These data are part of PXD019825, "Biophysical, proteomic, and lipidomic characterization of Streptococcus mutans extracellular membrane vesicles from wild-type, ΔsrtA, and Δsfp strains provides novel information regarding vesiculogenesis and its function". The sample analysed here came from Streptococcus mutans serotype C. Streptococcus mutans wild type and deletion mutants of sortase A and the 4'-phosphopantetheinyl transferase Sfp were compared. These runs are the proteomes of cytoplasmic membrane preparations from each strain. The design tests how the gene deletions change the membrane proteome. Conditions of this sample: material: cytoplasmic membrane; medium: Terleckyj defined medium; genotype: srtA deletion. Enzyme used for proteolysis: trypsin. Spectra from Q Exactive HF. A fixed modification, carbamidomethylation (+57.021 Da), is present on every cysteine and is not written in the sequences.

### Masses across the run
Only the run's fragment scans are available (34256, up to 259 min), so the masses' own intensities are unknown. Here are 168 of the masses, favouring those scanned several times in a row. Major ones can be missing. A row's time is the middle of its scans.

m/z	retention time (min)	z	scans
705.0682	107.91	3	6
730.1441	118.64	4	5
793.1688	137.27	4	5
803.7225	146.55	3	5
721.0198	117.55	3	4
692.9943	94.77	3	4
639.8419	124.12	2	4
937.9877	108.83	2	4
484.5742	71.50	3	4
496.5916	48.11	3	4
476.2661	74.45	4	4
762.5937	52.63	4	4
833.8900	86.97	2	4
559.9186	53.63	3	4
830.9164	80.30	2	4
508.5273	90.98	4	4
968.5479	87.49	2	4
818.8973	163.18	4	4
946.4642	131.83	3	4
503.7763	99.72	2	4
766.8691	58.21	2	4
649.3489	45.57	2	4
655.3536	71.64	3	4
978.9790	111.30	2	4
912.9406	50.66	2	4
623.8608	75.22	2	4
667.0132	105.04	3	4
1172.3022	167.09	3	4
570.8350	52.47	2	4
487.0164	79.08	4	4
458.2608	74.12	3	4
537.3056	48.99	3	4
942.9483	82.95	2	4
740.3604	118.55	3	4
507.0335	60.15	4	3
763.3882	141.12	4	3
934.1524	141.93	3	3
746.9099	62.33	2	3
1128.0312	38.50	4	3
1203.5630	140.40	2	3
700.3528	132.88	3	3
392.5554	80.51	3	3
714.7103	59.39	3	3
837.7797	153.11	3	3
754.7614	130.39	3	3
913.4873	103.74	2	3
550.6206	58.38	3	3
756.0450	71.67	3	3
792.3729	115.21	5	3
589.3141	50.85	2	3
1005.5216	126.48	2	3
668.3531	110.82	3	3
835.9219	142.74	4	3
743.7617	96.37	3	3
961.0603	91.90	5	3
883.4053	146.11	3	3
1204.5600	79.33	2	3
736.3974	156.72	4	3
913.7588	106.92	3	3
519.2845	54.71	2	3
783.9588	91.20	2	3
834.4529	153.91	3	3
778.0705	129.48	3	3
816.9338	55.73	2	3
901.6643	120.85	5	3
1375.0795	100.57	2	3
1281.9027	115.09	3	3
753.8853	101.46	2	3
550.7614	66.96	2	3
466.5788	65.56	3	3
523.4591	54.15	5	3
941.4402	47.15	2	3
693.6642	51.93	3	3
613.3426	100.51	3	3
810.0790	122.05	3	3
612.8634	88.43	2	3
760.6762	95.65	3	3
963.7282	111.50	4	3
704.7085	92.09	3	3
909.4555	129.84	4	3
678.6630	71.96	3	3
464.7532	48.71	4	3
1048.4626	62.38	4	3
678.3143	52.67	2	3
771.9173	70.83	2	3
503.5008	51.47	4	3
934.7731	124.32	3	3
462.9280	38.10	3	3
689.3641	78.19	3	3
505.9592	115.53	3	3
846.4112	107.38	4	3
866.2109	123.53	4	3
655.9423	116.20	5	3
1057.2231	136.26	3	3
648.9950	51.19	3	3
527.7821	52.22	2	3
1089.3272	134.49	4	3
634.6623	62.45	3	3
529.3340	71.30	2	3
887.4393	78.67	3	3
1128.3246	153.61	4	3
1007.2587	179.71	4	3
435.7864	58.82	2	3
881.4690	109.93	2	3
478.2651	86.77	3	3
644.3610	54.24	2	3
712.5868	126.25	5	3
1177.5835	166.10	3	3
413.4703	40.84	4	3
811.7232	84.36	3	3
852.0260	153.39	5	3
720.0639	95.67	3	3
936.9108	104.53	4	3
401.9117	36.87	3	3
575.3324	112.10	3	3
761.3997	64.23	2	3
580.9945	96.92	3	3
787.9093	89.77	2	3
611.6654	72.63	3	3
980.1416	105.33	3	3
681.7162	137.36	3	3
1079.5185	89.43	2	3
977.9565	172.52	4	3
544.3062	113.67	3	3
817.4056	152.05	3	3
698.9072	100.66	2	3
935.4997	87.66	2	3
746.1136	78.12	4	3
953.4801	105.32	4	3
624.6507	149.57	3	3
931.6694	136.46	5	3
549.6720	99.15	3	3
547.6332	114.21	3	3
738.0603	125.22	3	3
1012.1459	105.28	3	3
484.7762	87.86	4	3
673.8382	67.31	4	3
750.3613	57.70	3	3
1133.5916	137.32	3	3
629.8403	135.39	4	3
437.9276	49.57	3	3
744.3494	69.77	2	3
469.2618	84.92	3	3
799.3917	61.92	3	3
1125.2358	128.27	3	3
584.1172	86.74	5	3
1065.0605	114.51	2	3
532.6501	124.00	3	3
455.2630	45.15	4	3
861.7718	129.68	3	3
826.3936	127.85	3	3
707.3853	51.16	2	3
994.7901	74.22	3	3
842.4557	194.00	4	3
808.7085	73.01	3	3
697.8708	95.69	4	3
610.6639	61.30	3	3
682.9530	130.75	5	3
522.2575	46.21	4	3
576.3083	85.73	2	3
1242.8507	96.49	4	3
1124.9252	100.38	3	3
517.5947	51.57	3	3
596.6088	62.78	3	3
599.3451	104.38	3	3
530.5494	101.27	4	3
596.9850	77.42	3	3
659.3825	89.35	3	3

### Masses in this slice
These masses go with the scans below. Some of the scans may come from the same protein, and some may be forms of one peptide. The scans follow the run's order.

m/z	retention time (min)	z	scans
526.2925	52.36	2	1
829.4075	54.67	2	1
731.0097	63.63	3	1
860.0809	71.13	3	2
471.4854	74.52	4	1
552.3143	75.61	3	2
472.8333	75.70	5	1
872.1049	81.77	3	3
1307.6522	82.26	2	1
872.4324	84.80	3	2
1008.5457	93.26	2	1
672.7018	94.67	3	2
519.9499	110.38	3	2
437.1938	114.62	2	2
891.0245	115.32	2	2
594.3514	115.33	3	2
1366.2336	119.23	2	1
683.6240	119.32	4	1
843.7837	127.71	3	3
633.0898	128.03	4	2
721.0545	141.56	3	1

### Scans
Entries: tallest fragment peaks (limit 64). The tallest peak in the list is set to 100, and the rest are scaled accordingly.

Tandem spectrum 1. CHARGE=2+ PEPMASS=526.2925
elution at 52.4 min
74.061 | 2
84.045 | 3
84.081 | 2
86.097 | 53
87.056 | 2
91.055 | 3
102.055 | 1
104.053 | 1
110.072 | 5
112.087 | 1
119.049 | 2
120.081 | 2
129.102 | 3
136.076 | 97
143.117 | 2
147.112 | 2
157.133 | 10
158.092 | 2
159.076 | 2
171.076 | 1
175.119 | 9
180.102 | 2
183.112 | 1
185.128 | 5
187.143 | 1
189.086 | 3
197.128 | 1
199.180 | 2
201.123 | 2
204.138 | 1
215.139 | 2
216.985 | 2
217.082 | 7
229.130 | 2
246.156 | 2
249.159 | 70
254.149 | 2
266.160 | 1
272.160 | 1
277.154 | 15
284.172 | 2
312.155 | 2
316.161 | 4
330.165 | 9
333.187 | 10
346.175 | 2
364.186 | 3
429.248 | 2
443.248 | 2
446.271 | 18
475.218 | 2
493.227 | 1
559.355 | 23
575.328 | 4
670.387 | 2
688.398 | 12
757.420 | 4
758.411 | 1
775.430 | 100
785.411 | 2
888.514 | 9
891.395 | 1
Best hit: YLSEIISAR
ID confidence: 99%
Peak labels:
775.430,y7
136.076,imm(Y)
249.159,a2
86.097,imm(L/I)
559.355,y5
446.271,y4
277.154,b2
688.398,y6
333.187,y3
175.119,y1
888.514,y8
330.165,internal LSE
217.082,internal SE
316.161,y3-NH3
757.420,y7-H2O
364.186,b3
189.086,internal SE-CO
84.045,imm(E-H2O)
346.175,b3-H2O
429.248,y4-NH3
201.123,internal LS
312.155,internal LSE-H2O
254.149,internal ISA-H2O
443.248,internal LSEI
158.092,y1-NH3
246.156,y2
159.076,internal SA
475.218,b4-H2O
670.387,y6-H2O
229.130,y2-NH3
102.055,imm(E)
493.227,b4
758.411,y7-NH3
272.160,internal ISA
183.112,internal LS-H2O
112.087,imm(R-NH3)

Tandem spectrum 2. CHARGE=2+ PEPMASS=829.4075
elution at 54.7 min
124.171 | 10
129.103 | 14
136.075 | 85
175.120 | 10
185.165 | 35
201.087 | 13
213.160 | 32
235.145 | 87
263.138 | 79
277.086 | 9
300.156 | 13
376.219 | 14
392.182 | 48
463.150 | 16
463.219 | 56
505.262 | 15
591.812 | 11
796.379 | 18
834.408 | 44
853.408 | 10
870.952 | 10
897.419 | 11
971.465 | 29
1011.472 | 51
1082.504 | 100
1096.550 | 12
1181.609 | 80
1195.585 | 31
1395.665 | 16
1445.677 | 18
Best hit: YVEAIANTGSFSEAAK
ID confidence: 98%
Peak labels:
1082.504,y11
235.145,a2
136.075,imm(Y)
263.138,b2
463.219,b4
1011.472,y10
392.182,b3
1195.585,y12
796.379,y8
1395.665,y14
505.262,y5
129.103,y1-H2O
201.087,internal EA
300.156,internal VEA
897.419,y9
Probable second peptide in the scan: IVYTPLHGTGEMLAR, 2+, precursor 829.44. Ions: y1 175.120, b2 213.160, b3 376.219, y8 834.408, y9 971.465, y11 1181.609

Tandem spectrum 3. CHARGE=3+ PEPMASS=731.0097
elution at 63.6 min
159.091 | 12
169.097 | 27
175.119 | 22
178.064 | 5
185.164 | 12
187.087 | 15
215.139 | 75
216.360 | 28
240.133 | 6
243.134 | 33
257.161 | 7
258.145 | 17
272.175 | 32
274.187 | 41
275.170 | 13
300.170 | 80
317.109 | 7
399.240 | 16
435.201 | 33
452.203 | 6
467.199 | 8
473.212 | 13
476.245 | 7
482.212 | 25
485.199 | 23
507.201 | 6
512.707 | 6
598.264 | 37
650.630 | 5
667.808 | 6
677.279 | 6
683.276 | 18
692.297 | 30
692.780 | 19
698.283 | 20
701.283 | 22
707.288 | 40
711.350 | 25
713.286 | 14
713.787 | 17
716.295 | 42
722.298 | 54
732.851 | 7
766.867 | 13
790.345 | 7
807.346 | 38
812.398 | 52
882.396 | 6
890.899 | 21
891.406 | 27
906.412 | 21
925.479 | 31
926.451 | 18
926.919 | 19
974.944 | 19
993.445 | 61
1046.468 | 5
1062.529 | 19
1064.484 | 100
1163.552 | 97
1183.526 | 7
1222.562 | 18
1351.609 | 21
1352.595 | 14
Best hit: IEPASNDLECHLTLYCQK
ID confidence: 99%
Peak labels:
215.139,a2
812.398,y6
598.264,y4
243.134,b2
435.201,y3
925.479,y7
891.406,y14^2+ isotope
711.350,y5
485.199,internal PASND
1351.609,y10
890.899,y14^2+
1062.529,y8
974.944,y16^2+
1222.562,y9
258.145,y2-NH3
275.170,y2
732.851,y11^2+
257.161,y2-H2O
317.109,internal SND
882.396,y14-NH3^2+
Probable second peptide in the scan: LWVASVDTDSDVR, 2+, precursor 731.86. Ions: y1 175.119, y2 274.187, b2 300.170, b3 399.240, y4 476.245, y7 807.346, y8 906.412, y9 993.445, y10 1064.484, y11 1163.552

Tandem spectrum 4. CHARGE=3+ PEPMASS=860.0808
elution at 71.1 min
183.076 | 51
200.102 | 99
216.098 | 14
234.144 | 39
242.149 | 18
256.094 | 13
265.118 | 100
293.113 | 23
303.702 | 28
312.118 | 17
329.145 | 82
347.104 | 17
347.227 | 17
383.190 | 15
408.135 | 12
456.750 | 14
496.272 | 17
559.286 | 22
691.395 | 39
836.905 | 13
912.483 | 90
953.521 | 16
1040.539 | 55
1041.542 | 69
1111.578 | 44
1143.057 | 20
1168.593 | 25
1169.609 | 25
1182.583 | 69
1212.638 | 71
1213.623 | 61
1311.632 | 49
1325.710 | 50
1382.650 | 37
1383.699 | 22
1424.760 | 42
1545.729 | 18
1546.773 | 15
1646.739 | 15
Best hit: AQELQFTNTYAEGGDYVTKDISK
ID confidence: 90%
Peak labels:
200.102,b2
329.145,b3
1182.583,y11
183.076,b2-NH3
1311.632,y12
691.395,y6
234.144,y2
1382.650,y13
1545.729,y14
312.118,b3-NH3
347.227,y3
953.521,y8

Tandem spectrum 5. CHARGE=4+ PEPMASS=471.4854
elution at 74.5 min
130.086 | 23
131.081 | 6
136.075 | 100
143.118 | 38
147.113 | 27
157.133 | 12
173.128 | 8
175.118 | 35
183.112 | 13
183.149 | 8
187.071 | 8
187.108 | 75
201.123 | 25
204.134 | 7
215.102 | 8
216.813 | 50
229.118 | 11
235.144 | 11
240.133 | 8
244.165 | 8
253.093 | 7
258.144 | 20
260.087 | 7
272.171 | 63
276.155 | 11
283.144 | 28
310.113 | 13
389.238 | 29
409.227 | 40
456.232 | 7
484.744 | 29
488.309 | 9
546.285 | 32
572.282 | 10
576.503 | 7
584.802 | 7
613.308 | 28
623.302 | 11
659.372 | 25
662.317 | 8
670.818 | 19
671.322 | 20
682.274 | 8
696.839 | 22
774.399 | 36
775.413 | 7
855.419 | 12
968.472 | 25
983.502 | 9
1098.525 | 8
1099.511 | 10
Best hit: LDVYFFDKDDHVLEK
ID confidence: 99%
Peak labels:
136.075,imm(Y)
389.238,y3
147.113,y1
201.123,a2
130.086,y1-NH3
696.839,y11^2+
258.144,y2-H2O
855.419,y7
276.155,y2
623.302,y10^2+
229.118,b2
572.282,b9^2+
488.309,y4
983.502,y8
1098.525,y9

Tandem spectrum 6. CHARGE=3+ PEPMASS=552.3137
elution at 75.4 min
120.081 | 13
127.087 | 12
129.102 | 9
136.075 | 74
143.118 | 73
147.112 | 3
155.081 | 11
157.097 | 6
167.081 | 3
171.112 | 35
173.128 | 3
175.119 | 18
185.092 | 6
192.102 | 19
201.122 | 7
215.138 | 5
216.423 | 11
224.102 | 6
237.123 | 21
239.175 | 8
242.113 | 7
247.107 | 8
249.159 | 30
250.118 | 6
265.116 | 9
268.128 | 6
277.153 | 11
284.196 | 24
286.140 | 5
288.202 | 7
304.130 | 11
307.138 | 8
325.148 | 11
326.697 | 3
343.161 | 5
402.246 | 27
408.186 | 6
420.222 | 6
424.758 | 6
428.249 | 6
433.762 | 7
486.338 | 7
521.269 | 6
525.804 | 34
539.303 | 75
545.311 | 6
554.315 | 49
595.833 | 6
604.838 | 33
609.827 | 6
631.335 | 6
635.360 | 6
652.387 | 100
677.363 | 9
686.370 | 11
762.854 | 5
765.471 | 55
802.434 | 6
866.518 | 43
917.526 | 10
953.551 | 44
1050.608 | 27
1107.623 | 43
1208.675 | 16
Best hit: GLIYTGPSTILHNLR
ID confidence: 99%
Peak labels:
652.387,y5
539.303,y4
136.075,imm(Y)
143.118,a2
765.471,y6
554.315,y10^2+
953.551,y8
866.518,y7
1107.623,y10
171.112,b2
525.804,y9^2+
604.838,y11^2+
249.159,internal IY-CO
402.246,y3
1050.608,y9
284.196,b3
237.123,internal YT-CO
175.119,y1
1208.675,y11
127.087,internal GP-CO
155.081,internal GP
686.370,y12^2+
277.153,internal IY
265.116,internal YT
677.363,y12-H2O^2+
247.107,internal YT-H2O
433.762,y7^2+
242.113,internal GPS
288.202,y2
157.097,internal PS-CO
595.833,y11-H2O^2+
268.128,internal PST-H2O
545.311,y10-H2O^2+
185.092,internal PS
224.102,internal GPS-H2O
424.758,y7-H2O^2+
635.360,y5-NH3
286.140,internal PST
343.161,internal TGPS
215.138,internal TI
167.081,internal PS-H2O
326.697,y5^2+

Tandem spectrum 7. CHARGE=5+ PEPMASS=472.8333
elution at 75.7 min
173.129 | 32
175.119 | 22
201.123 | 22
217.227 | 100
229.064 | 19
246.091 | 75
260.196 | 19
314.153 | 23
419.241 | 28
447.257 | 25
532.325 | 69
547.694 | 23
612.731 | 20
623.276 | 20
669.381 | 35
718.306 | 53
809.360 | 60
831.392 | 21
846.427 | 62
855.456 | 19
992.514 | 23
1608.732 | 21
Best hit: MNIESLGNGDSHLHWHLFPR
ID confidence: 90%
Peak labels:
246.091,b2
532.325,y4
669.381,y5
419.241,y3
992.514,y7
175.119,y1
229.064,b2-NH3
855.456,y6

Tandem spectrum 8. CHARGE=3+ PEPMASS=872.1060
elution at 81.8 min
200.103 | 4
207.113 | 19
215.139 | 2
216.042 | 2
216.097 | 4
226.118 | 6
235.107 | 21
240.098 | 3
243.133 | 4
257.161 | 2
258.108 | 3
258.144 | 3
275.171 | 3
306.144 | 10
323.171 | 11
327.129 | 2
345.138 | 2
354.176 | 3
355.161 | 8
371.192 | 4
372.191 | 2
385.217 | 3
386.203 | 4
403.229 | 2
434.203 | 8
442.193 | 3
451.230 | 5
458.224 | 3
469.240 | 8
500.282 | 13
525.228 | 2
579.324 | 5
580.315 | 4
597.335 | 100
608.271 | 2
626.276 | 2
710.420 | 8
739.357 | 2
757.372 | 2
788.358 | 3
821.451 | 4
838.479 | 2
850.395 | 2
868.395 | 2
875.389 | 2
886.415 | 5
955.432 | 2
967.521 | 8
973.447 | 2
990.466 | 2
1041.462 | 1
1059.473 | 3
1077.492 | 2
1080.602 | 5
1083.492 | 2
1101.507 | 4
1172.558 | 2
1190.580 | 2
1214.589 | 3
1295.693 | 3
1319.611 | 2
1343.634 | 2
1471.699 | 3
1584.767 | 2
Best hit: SFAQPQESTTLESQLEQLPPQQK
ID confidence: 99%
Peak labels:
597.335,y5
235.107,b2
207.113,a2
500.282,y4
323.171,internal PPQ
306.144,b3
355.161,internal PQE
434.203,b4
710.420,y6
967.521,y8
226.118,internal QP
451.230,internal PPQQ
1080.602,y9
386.203,y3-NH3
243.133,internal LE
216.097,internal SQ
200.103,internal AQ
371.192,internal QLE
821.451,y7-NH3
258.108,internal QE
788.358,b7
258.144,y2-NH3
442.193,internal PQES
240.098,internal QE-H2O
385.217,y3-H2O
1295.693,y11
1059.473,b10-H2O
458.224,internal LESQ
275.171,y2
354.176,internal QPQ
838.479,y7
1077.492,b10
327.129,internal QES-H2O
215.139,internal TL
1319.611,b12
1172.558,b11-H2O
403.229,y3
257.161,y2-H2O
345.138,internal QES
875.389,b8

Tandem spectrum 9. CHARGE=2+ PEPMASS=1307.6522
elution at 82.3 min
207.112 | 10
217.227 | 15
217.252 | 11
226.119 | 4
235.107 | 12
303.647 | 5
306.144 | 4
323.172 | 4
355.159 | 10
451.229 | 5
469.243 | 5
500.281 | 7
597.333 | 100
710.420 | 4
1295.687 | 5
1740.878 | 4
Same neutral mass as scan 8, at another charge and at about the same time. Recurring here: scan 8's b2, b3, y4, y5, y6 and y11.
Best hit: SFAQPQESTTLESQLEQLPPQQK
ID confidence: 90%
Peak labels:
597.333,y5
235.107,b2
355.159,internal PQE
207.112,a2
500.281,y4
451.229,internal PPQQ
1295.687,y11
710.420,y6
323.172,internal PPQ
226.119,internal QP
306.144,b3

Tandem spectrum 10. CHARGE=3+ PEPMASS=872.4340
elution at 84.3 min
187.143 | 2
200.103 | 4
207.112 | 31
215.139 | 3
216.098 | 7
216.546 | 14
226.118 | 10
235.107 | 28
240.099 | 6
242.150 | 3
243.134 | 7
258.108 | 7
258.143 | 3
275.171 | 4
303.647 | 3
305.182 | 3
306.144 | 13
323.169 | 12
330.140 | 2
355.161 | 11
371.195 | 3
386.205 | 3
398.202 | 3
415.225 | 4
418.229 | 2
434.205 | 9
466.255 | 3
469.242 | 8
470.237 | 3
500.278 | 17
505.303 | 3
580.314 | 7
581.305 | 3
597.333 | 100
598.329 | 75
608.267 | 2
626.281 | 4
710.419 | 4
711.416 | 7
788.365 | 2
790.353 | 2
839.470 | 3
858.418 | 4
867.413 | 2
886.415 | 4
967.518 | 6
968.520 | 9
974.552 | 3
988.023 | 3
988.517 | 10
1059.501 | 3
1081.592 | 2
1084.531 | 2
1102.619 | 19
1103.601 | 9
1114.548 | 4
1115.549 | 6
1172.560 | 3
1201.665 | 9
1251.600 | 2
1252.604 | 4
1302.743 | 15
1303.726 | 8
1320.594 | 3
Against scan 8, the neutral mass is about 0.98 Da heavier. Recurring here: that scan's b2, b3, b4, b7, y2, y4, y5 and y6. Moved by the same mass: that scan's y7 to 839.470, y8 to 968.520, y9 to 1081.592.
Best hit: SFAQPQESTTLESQLEQ(deam)LPPQQK
ID confidence: 85%
Close rivals: SFAQPQESTTLESQLEQLPPQQK isolated at M+1 (5%)
Peak labels, assuming the first:
597.333,y5
207.112,a2
235.107,b2
500.278,y4
306.144,b3
323.169,internal PPQ
355.161,internal PQE
226.118,internal QP
968.520,y8
434.205,b4
216.098,internal SQ
258.108,internal QE
580.314,y5-NH3
243.134,internal LE
240.099,internal QE-H2O
275.171,y2
710.419,y6
200.103,internal AQ
386.205,y3-NH3
215.139,internal TL
371.195,internal QLE
258.143,y2-NH3
1172.560,b11-H2O
839.470,y7
242.150,internal QL
1081.592,y9
187.143,internal TL-CO
788.365,b7

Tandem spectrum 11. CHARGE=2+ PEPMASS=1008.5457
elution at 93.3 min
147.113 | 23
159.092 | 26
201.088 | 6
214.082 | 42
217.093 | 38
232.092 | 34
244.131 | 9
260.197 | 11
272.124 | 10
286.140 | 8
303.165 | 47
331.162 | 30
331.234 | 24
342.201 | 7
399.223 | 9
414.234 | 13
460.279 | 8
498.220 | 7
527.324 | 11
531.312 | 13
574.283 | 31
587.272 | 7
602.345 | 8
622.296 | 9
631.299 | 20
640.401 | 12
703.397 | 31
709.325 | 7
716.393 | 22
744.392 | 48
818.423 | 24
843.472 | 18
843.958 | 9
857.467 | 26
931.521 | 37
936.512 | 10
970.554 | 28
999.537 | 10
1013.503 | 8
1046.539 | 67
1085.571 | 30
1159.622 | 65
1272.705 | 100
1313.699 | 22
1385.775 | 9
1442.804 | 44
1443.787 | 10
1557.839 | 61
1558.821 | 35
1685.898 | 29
Best hit: SSGVKDGIIIDIDTAAEAIK
ID confidence: 99%
Peak labels:
1272.705,y12
1046.539,y10
1159.622,y11
1557.839,y15
744.392,b8
303.165,a4
1442.804,y14
214.082,b3-H2O
931.521,y9
232.092,b3
703.397,y7
574.283,b6
331.162,b4
1085.571,b11
970.554,b10
857.467,b9
331.234,y3
818.423,y8
147.113,y1
1313.699,b13
716.393,a8
631.299,b7
843.472,y16^2+
414.234,internal KDGI
531.312,y5
260.197,y2
272.124,internal AAE
999.537,p-H2O^2+
244.131,internal KD
399.223,internal DGII
1385.775,y13
286.140,internal DGI
602.345,y6
460.279,y4
342.201,internal IID
201.088,internal AE

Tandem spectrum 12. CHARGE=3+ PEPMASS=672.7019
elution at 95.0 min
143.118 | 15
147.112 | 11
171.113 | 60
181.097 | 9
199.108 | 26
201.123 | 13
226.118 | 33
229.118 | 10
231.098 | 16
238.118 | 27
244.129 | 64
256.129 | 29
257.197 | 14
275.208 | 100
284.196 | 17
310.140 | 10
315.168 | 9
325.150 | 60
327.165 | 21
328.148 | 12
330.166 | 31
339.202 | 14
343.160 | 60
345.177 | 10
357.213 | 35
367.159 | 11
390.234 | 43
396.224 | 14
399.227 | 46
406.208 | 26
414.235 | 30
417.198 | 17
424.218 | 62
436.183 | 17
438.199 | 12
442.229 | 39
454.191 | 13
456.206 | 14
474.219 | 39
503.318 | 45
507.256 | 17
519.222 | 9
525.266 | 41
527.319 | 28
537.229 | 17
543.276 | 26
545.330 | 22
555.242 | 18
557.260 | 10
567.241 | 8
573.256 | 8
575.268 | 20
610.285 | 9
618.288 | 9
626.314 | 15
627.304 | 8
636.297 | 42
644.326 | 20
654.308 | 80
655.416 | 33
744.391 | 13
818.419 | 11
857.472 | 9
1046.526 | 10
Same neutral mass as scan 11, at another charge, but 2 min later. The peaks in common include scan 11's b8, b9, y1, y8 and y10.
Best hit: SSGVKDGIIIDIDTAAEAIK
ID confidence: 90%
Peak labels:
442.229,b5-NH3
744.391,b8
147.112,y1
818.419,y8
557.260,b6-NH3
1046.526,y10
857.472,b9

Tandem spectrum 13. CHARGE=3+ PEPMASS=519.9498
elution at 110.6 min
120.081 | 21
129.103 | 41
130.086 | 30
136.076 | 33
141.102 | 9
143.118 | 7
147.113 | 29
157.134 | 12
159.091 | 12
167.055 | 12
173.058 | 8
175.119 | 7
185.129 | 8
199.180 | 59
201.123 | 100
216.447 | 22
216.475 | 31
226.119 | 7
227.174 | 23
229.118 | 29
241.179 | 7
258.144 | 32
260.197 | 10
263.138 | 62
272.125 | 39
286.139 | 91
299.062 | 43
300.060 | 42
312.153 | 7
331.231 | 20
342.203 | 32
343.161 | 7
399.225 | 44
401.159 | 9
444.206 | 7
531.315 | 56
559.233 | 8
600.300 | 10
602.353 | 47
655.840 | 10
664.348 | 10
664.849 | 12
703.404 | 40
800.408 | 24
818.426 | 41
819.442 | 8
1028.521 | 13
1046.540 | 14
Relative to scan 11, the neutral mass is about 458.25 Da lighter. The peaks in common include that scan's y1, y2, y3, y5, y6, y7, y8 and y10. Shifted by that mass: scan 11's b8 to 286.139 (b3 here), b9 to 399.225 (b4 here).
Best hit: DGIIIDIDTAAEAIK
ID confidence: 99%
Peak labels:
201.123,internal ID-CO
286.139,b3
199.180,internal II-CO
531.315,y5
602.353,y6
399.225,b4
818.426,y8
129.103,y1-H2O
703.404,y7
272.125,internal AAE
342.203,internal IID
258.144,a3
130.086,y1-NH3
147.113,y1
229.118,internal ID
800.408,y8-H2O
227.174,internal II
331.231,y3
1046.540,y10
1028.521,y10-H2O
157.134,internal AI-CO
260.197,y2
173.058,b2
185.129,internal AI
343.161,internal AAEA

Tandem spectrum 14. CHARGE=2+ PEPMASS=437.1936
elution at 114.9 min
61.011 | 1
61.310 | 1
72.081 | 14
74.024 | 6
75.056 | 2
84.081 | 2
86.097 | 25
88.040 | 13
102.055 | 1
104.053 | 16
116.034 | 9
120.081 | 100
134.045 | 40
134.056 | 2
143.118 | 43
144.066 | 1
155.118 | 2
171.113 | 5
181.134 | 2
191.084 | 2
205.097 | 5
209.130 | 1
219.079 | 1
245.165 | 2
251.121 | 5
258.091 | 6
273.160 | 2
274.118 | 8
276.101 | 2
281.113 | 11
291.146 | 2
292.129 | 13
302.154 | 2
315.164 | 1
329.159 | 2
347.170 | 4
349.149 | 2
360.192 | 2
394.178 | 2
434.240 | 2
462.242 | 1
Best hit: GIFGSMFD
ID confidence: 95%
Peak labels:
120.081,imm(F)
143.118,a2
134.045,y1
86.097,imm(L/I)
104.053,imm(M)
292.129,internal FGS
88.040,imm(D)
281.113,y2
116.034,y1-H2O
274.118,internal FGS-H2O
258.091,internal GSM-H2O
205.097,internal FG
171.113,b2
434.240,a5
276.101,internal GSM
191.084,internal SM-CO
219.079,internal SM
462.242,b5

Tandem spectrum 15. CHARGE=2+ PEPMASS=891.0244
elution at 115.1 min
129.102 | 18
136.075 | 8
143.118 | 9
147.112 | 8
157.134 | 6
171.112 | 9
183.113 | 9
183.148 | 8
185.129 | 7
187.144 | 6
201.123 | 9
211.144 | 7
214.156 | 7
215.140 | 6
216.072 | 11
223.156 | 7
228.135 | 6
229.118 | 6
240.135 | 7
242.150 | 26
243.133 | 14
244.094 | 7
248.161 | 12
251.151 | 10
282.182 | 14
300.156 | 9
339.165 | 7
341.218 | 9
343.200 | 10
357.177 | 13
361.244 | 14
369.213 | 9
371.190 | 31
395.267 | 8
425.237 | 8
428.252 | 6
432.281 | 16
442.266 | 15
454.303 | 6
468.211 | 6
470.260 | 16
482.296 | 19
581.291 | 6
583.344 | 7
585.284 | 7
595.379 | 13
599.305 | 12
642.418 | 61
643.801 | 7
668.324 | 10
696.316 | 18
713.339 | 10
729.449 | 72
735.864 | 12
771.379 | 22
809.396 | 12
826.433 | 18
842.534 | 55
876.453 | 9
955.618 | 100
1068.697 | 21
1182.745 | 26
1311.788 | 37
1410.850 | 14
Best hit: AGIEVENIIISPLALTK
ID confidence: 99%
Peak labels:
955.618,y9
729.449,y7
642.418,y6
842.534,y8
1311.788,y12
371.190,b4
242.150,b3
1182.745,y11
1068.697,y10
129.102,y1-H2O
826.433,b8
696.316,b7-NH3
432.281,y4
470.260,b5
442.266,a5
282.182,internal PLA
1410.850,y13
361.244,y3
243.133,internal IE
357.177,internal ENI
248.161,y2
809.396,b8-NH3
599.305,b6
343.200,a4
713.339,b7
369.213,internal SPLA
300.156,internal GIE
143.118,internal GI-CO
171.112,internal GI
341.218,internal NII
183.113,internal IS-H2O
201.123,internal IS
395.267,internal PLAL
183.148,internal PL-CO
147.112,y1
339.165,internal ENI-H2O
244.094,internal EN
185.129,internal LA
211.144,internal PL
214.156,a3
228.135,internal NI
187.144,internal LT-CO
157.134,internal LA-CO
215.140,internal LT
229.118,internal EV
454.303,internal NIII
581.291,b6-H2O

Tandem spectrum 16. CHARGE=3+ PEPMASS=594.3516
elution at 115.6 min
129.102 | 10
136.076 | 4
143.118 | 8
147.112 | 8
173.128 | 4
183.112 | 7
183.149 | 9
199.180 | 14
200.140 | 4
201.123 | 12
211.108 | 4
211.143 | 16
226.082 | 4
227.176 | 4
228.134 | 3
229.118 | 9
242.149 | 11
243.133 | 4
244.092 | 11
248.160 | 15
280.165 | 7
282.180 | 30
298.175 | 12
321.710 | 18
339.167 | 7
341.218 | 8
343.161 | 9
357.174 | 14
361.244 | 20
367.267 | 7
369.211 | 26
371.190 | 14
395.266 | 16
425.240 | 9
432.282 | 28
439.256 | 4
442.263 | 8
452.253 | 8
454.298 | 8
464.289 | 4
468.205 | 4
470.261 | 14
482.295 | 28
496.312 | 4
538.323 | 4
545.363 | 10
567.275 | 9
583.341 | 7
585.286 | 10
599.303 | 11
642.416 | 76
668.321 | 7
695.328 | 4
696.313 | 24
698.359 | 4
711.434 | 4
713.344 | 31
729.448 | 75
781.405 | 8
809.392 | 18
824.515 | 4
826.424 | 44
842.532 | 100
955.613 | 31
Same neutral mass as scan 15, at another charge. The peaks in common include scan 15's y1, y2, y3, y4, y6, y7, y8 and y9.
Best hit: AGIEVENIIISPLALTK
ID confidence: 99%
Peak labels:
842.532,y8
642.416,y6
729.448,y7
826.424,b8
713.344,b7
955.613,y9
282.180,internal PLA
432.282,y4
369.211,internal SPLA
696.313,b7-NH3
361.244,y3
321.710,y6^2+
809.392,b8-NH3
211.143,internal PL
395.266,internal PLAL
248.160,y2
371.190,b4
199.180,internal II-CO
470.261,b5
357.174,internal ENI
201.123,internal IS
298.175,internal ISP
242.149,b3
244.092,internal EN
599.303,b6
129.102,y1-H2O
545.363,y5
183.149,internal PL-CO
229.118,internal EV
343.161,internal VEN
452.253,b5-H2O
147.112,y1
442.263,a5
454.298,internal NIII
341.218,internal NII
280.165,internal ISP-H2O
183.112,internal IS-H2O
339.167,internal ENI-H2O
173.128,internal IS-CO
226.082,internal EN-H2O
243.133,internal IE
200.140,internal NI-CO
211.108,internal EV-H2O
824.515,y8-H2O
711.434,y7-H2O
496.312,internal PLALT
227.176,internal II
695.328,b7-H2O
228.134,internal NI

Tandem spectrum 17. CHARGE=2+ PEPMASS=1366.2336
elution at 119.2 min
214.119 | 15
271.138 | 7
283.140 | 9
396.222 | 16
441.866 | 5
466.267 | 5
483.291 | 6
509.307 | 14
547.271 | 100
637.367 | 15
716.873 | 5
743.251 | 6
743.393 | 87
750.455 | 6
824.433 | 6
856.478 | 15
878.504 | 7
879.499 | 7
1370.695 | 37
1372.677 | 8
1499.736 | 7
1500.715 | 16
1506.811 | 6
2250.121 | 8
Best hit: VNVGLPANLLQIEPTQGMIPVPSESK
ID confidence: 90%
Peak labels:
547.271,y5
743.393,y7
1370.695,y13
396.222,internal LPAN
214.119,b2
856.478,y8
637.367,internal PANLLQ
509.307,internal PANLL
283.140,internal PAN
271.138,internal NVG
1499.736,y14
879.499,b9 isotope
878.504,b9
483.291,b5
466.267,b5-NH3

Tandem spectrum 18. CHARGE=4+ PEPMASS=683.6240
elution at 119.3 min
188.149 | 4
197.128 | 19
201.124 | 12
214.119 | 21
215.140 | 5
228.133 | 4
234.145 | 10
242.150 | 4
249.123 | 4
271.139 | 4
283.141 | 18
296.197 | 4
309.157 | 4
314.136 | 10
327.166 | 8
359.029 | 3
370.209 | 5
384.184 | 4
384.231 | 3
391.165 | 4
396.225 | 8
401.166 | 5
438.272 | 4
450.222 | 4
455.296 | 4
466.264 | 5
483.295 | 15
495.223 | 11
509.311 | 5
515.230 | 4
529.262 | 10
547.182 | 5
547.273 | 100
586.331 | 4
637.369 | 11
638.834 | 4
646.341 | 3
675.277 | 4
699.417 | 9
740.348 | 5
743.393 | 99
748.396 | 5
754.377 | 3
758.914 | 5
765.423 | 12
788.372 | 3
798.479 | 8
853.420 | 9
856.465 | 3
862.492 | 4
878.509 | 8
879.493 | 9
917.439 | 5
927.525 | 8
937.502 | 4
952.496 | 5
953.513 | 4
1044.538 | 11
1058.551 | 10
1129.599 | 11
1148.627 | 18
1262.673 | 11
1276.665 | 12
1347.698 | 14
Same neutral mass as scan 17, at another charge and at about the same time. Recurring here: that scan's b2, b5, b9, y5 and y7.
Best hit: VNVGLPANLLQIEPTQGMIPVPSESK
ID confidence: 90%
Peak labels:
547.273,y5
743.393,y7
214.119,b2
197.128,internal PV
283.141,internal PAN
483.295,b5
765.423,b8
637.369,internal PANLLQ
1044.538,y10
234.145,y2
529.262,y5-H2O
314.136,internal PSE
878.509,b9
396.225,internal LPAN
327.166,internal PTQ
370.209,b4
466.264,b5-NH3
748.396,b8-NH3
509.311,internal PANLL
401.166,internal PSES
242.150,internal LQ
309.157,internal PTQ-H2O
455.296,a5
450.222,y4
271.139,internal NVG
515.230,internal PTQGM
228.133,internal NL
646.341,y6
Probable second peptide in the scan: TVFENIAFAMEVIGEKPR, 3+, precursor 684.36. Ions: b2 201.124, y5 586.331, y6 699.417, y7 798.479, y8 927.525, y10 1129.599, y11 1276.665

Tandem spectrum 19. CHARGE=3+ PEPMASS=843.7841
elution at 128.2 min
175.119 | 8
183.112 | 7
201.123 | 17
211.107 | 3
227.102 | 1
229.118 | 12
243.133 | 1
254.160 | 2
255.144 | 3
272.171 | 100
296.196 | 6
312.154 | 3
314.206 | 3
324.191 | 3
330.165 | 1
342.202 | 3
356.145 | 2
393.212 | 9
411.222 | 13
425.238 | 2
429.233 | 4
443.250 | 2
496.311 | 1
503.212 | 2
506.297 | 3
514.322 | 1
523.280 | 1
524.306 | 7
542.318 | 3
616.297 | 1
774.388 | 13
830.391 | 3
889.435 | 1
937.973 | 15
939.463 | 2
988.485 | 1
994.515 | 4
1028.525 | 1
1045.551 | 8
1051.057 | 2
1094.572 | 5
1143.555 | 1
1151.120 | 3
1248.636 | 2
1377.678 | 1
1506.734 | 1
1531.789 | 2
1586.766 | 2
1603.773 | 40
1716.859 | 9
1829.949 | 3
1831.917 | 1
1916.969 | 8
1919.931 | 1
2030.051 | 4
Best hit: EVISLIPEEFIVDGFQGIRDPR
ID confidence: 90%
Peak labels:
272.171,y2
201.123,a2
937.973,y16^2+
411.222,b4-H2O
229.118,b2
175.119,y1
1045.551,y9
524.306,b5-H2O
1094.572,y19^2+
994.515,y17^2+
429.233,b4
342.202,b3
542.318,b5
324.191,b3-H2O
255.144,y2-NH3
211.107,b2-H2O
314.206,a3
1151.120,y20^2+
503.212,internal PEEF
254.160,y2-H2O
356.145,internal PEE
1051.057,y18^2+
616.297,internal PEEFI
514.322,a5
227.102,internal PE
523.280,y9^2+
1143.555,y10-NH3
1028.525,y9-NH3

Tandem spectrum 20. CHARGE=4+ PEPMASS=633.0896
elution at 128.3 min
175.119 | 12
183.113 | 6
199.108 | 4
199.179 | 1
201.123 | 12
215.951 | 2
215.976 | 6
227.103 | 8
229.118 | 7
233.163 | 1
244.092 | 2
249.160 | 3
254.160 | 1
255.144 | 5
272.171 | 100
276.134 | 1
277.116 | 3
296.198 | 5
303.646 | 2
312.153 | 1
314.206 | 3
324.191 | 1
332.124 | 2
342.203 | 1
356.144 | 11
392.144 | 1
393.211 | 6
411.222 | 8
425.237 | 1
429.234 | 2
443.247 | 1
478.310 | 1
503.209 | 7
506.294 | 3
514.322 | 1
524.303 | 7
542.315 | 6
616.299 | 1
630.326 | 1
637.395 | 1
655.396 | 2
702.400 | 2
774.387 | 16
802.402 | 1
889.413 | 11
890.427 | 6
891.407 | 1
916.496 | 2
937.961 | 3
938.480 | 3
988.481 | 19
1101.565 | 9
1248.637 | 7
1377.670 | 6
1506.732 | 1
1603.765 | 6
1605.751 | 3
Same neutral mass as scan 19, at another charge and at about the same time. The peaks in common include that scan's b2, b3, b4, b5, y1 and y2.
Best hit: EVISLIPEEFIVDGFQGIRDPR
ID confidence: 90%
Peak labels:
272.171,y2
201.123,a2
175.119,y1
356.144,internal PEE
411.222,b4-H2O
227.103,internal PE
524.303,b5-H2O
229.118,b2
542.315,b5
255.144,y2-NH3
199.108,internal PE-CO
314.206,a3
277.116,internal EF
429.234,b4
655.396,b6
637.395,b6-H2O
514.322,a5
616.299,internal PEEFI
342.203,b3
254.160,y2-H2O
630.326,y11^2+
324.191,b3-H2O
276.134,internal FQ

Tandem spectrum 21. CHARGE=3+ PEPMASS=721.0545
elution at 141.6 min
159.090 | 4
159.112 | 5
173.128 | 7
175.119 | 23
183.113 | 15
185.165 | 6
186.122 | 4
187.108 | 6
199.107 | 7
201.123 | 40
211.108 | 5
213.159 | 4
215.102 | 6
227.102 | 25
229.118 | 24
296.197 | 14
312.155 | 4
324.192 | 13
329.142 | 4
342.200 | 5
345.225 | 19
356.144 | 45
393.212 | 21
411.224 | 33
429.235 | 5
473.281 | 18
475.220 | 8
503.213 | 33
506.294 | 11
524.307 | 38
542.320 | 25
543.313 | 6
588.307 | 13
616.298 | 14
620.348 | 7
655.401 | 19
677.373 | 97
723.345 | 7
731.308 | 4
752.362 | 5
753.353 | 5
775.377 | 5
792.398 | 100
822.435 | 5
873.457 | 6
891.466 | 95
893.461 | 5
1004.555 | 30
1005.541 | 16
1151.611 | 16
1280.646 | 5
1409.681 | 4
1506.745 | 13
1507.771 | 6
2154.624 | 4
Relative to scan 20, this peptide measures about 368.19 Da lighter. The peaks in common include that scan's b2, b3, b4, b5, b6 and y1.
Best hit: EVISLIPEEFIVDGFQGIR
ID confidence: 99%
Peak labels:
792.398,y7
677.373,y6
891.466,y8
356.144,internal PEE
201.123,a2
524.307,b5-H2O
411.224,b4-H2O
503.213,internal PEEF
1004.555,y9
227.102,internal PE
542.320,b5
229.118,b2
175.119,y1
655.401,b6
345.225,y3
473.281,y4
1151.611,y10
616.298,internal PEEFI
1506.745,y13
324.192,b3-H2O
620.348,y5
199.107,internal PE-CO
187.108,internal VD-CO
873.457,y8-H2O
185.165,internal VI-CO
215.102,internal VD
775.377,y7-NH3
429.235,b4
1280.646,y11
342.200,b3
211.108,b2-H2O
213.159,internal VI
1409.681,y12

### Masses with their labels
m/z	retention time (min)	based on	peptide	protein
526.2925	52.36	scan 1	YLSEIISAR	ftsA
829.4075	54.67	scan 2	YVEAIANTGSFSEAAK	LysR family transcriptional regulator (A0AAX1K4E1)
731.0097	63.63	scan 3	IEPASNDLECHLTLYCQK	Tellurite resistance protein (Q8DSW3)
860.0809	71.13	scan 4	AQELQFTNTYAEGGDYVTKDISK	ftsA
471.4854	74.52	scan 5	LDVYFFDKDDHVLEK	Tellurite resistance protein (Q8DSW3)
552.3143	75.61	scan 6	GLIYTGPSTILHNLR	ftsA
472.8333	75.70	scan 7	MNIESLGNGDSHLHWHLFPR	HIT family protein (A0AAX1K1B9)
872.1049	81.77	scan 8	SFAQPQESTTLESQLEQLPPQQK	ftsA
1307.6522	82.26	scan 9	SFAQPQESTTLESQLEQLPPQQK	ftsA
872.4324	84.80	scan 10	SFAQPQESTTLESQLEQ(deam)LPPQQK	ftsA
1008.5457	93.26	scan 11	SSGVKDGIIIDIDTAAEAIK	ftsA
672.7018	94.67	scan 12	SSGVKDGIIIDIDTAAEAIK	ftsA
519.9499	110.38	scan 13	DGIIIDIDTAAEAIK	ftsA
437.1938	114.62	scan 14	GIFGSMFD	ftsA
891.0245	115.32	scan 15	AGIEVENIIISPLALTK	ftsA
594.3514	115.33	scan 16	AGIEVENIIISPLALTK	ftsA
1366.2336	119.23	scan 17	VNVGLPANLLQIEPTQGMIPVPSESK	ftsA
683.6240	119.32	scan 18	VNVGLPANLLQIEPTQGMIPVPSESK	ftsA
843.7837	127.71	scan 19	EVISLIPEEFIVDGFQGIRDPR	ftsA
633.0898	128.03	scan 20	EVISLIPEEFIVDGFQGIRDPR	ftsA
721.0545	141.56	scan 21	EVISLIPEEFIVDGFQGIR	ftsA

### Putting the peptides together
- Scans 1, 4, 6, 8, 9, 10, 11, 12, 13, 14, 15, 16, 17, 18, 19, 20 and 21: 11 peptides of Cell division protein FtsA (ftsA, A0AAX1JZP4). These scans cover residues 39-58, 75-100, 124-145, 156-170, 176-192, 221-243, 290-298, 409-431 and 446-453 of its 453 residues.
- Scans 3 and 5: 2 peptides of Tellurite resistance protein (SMU_1645, Q8DSW3). These scans cover residues 49-63 and 83-100 of its 293 residues.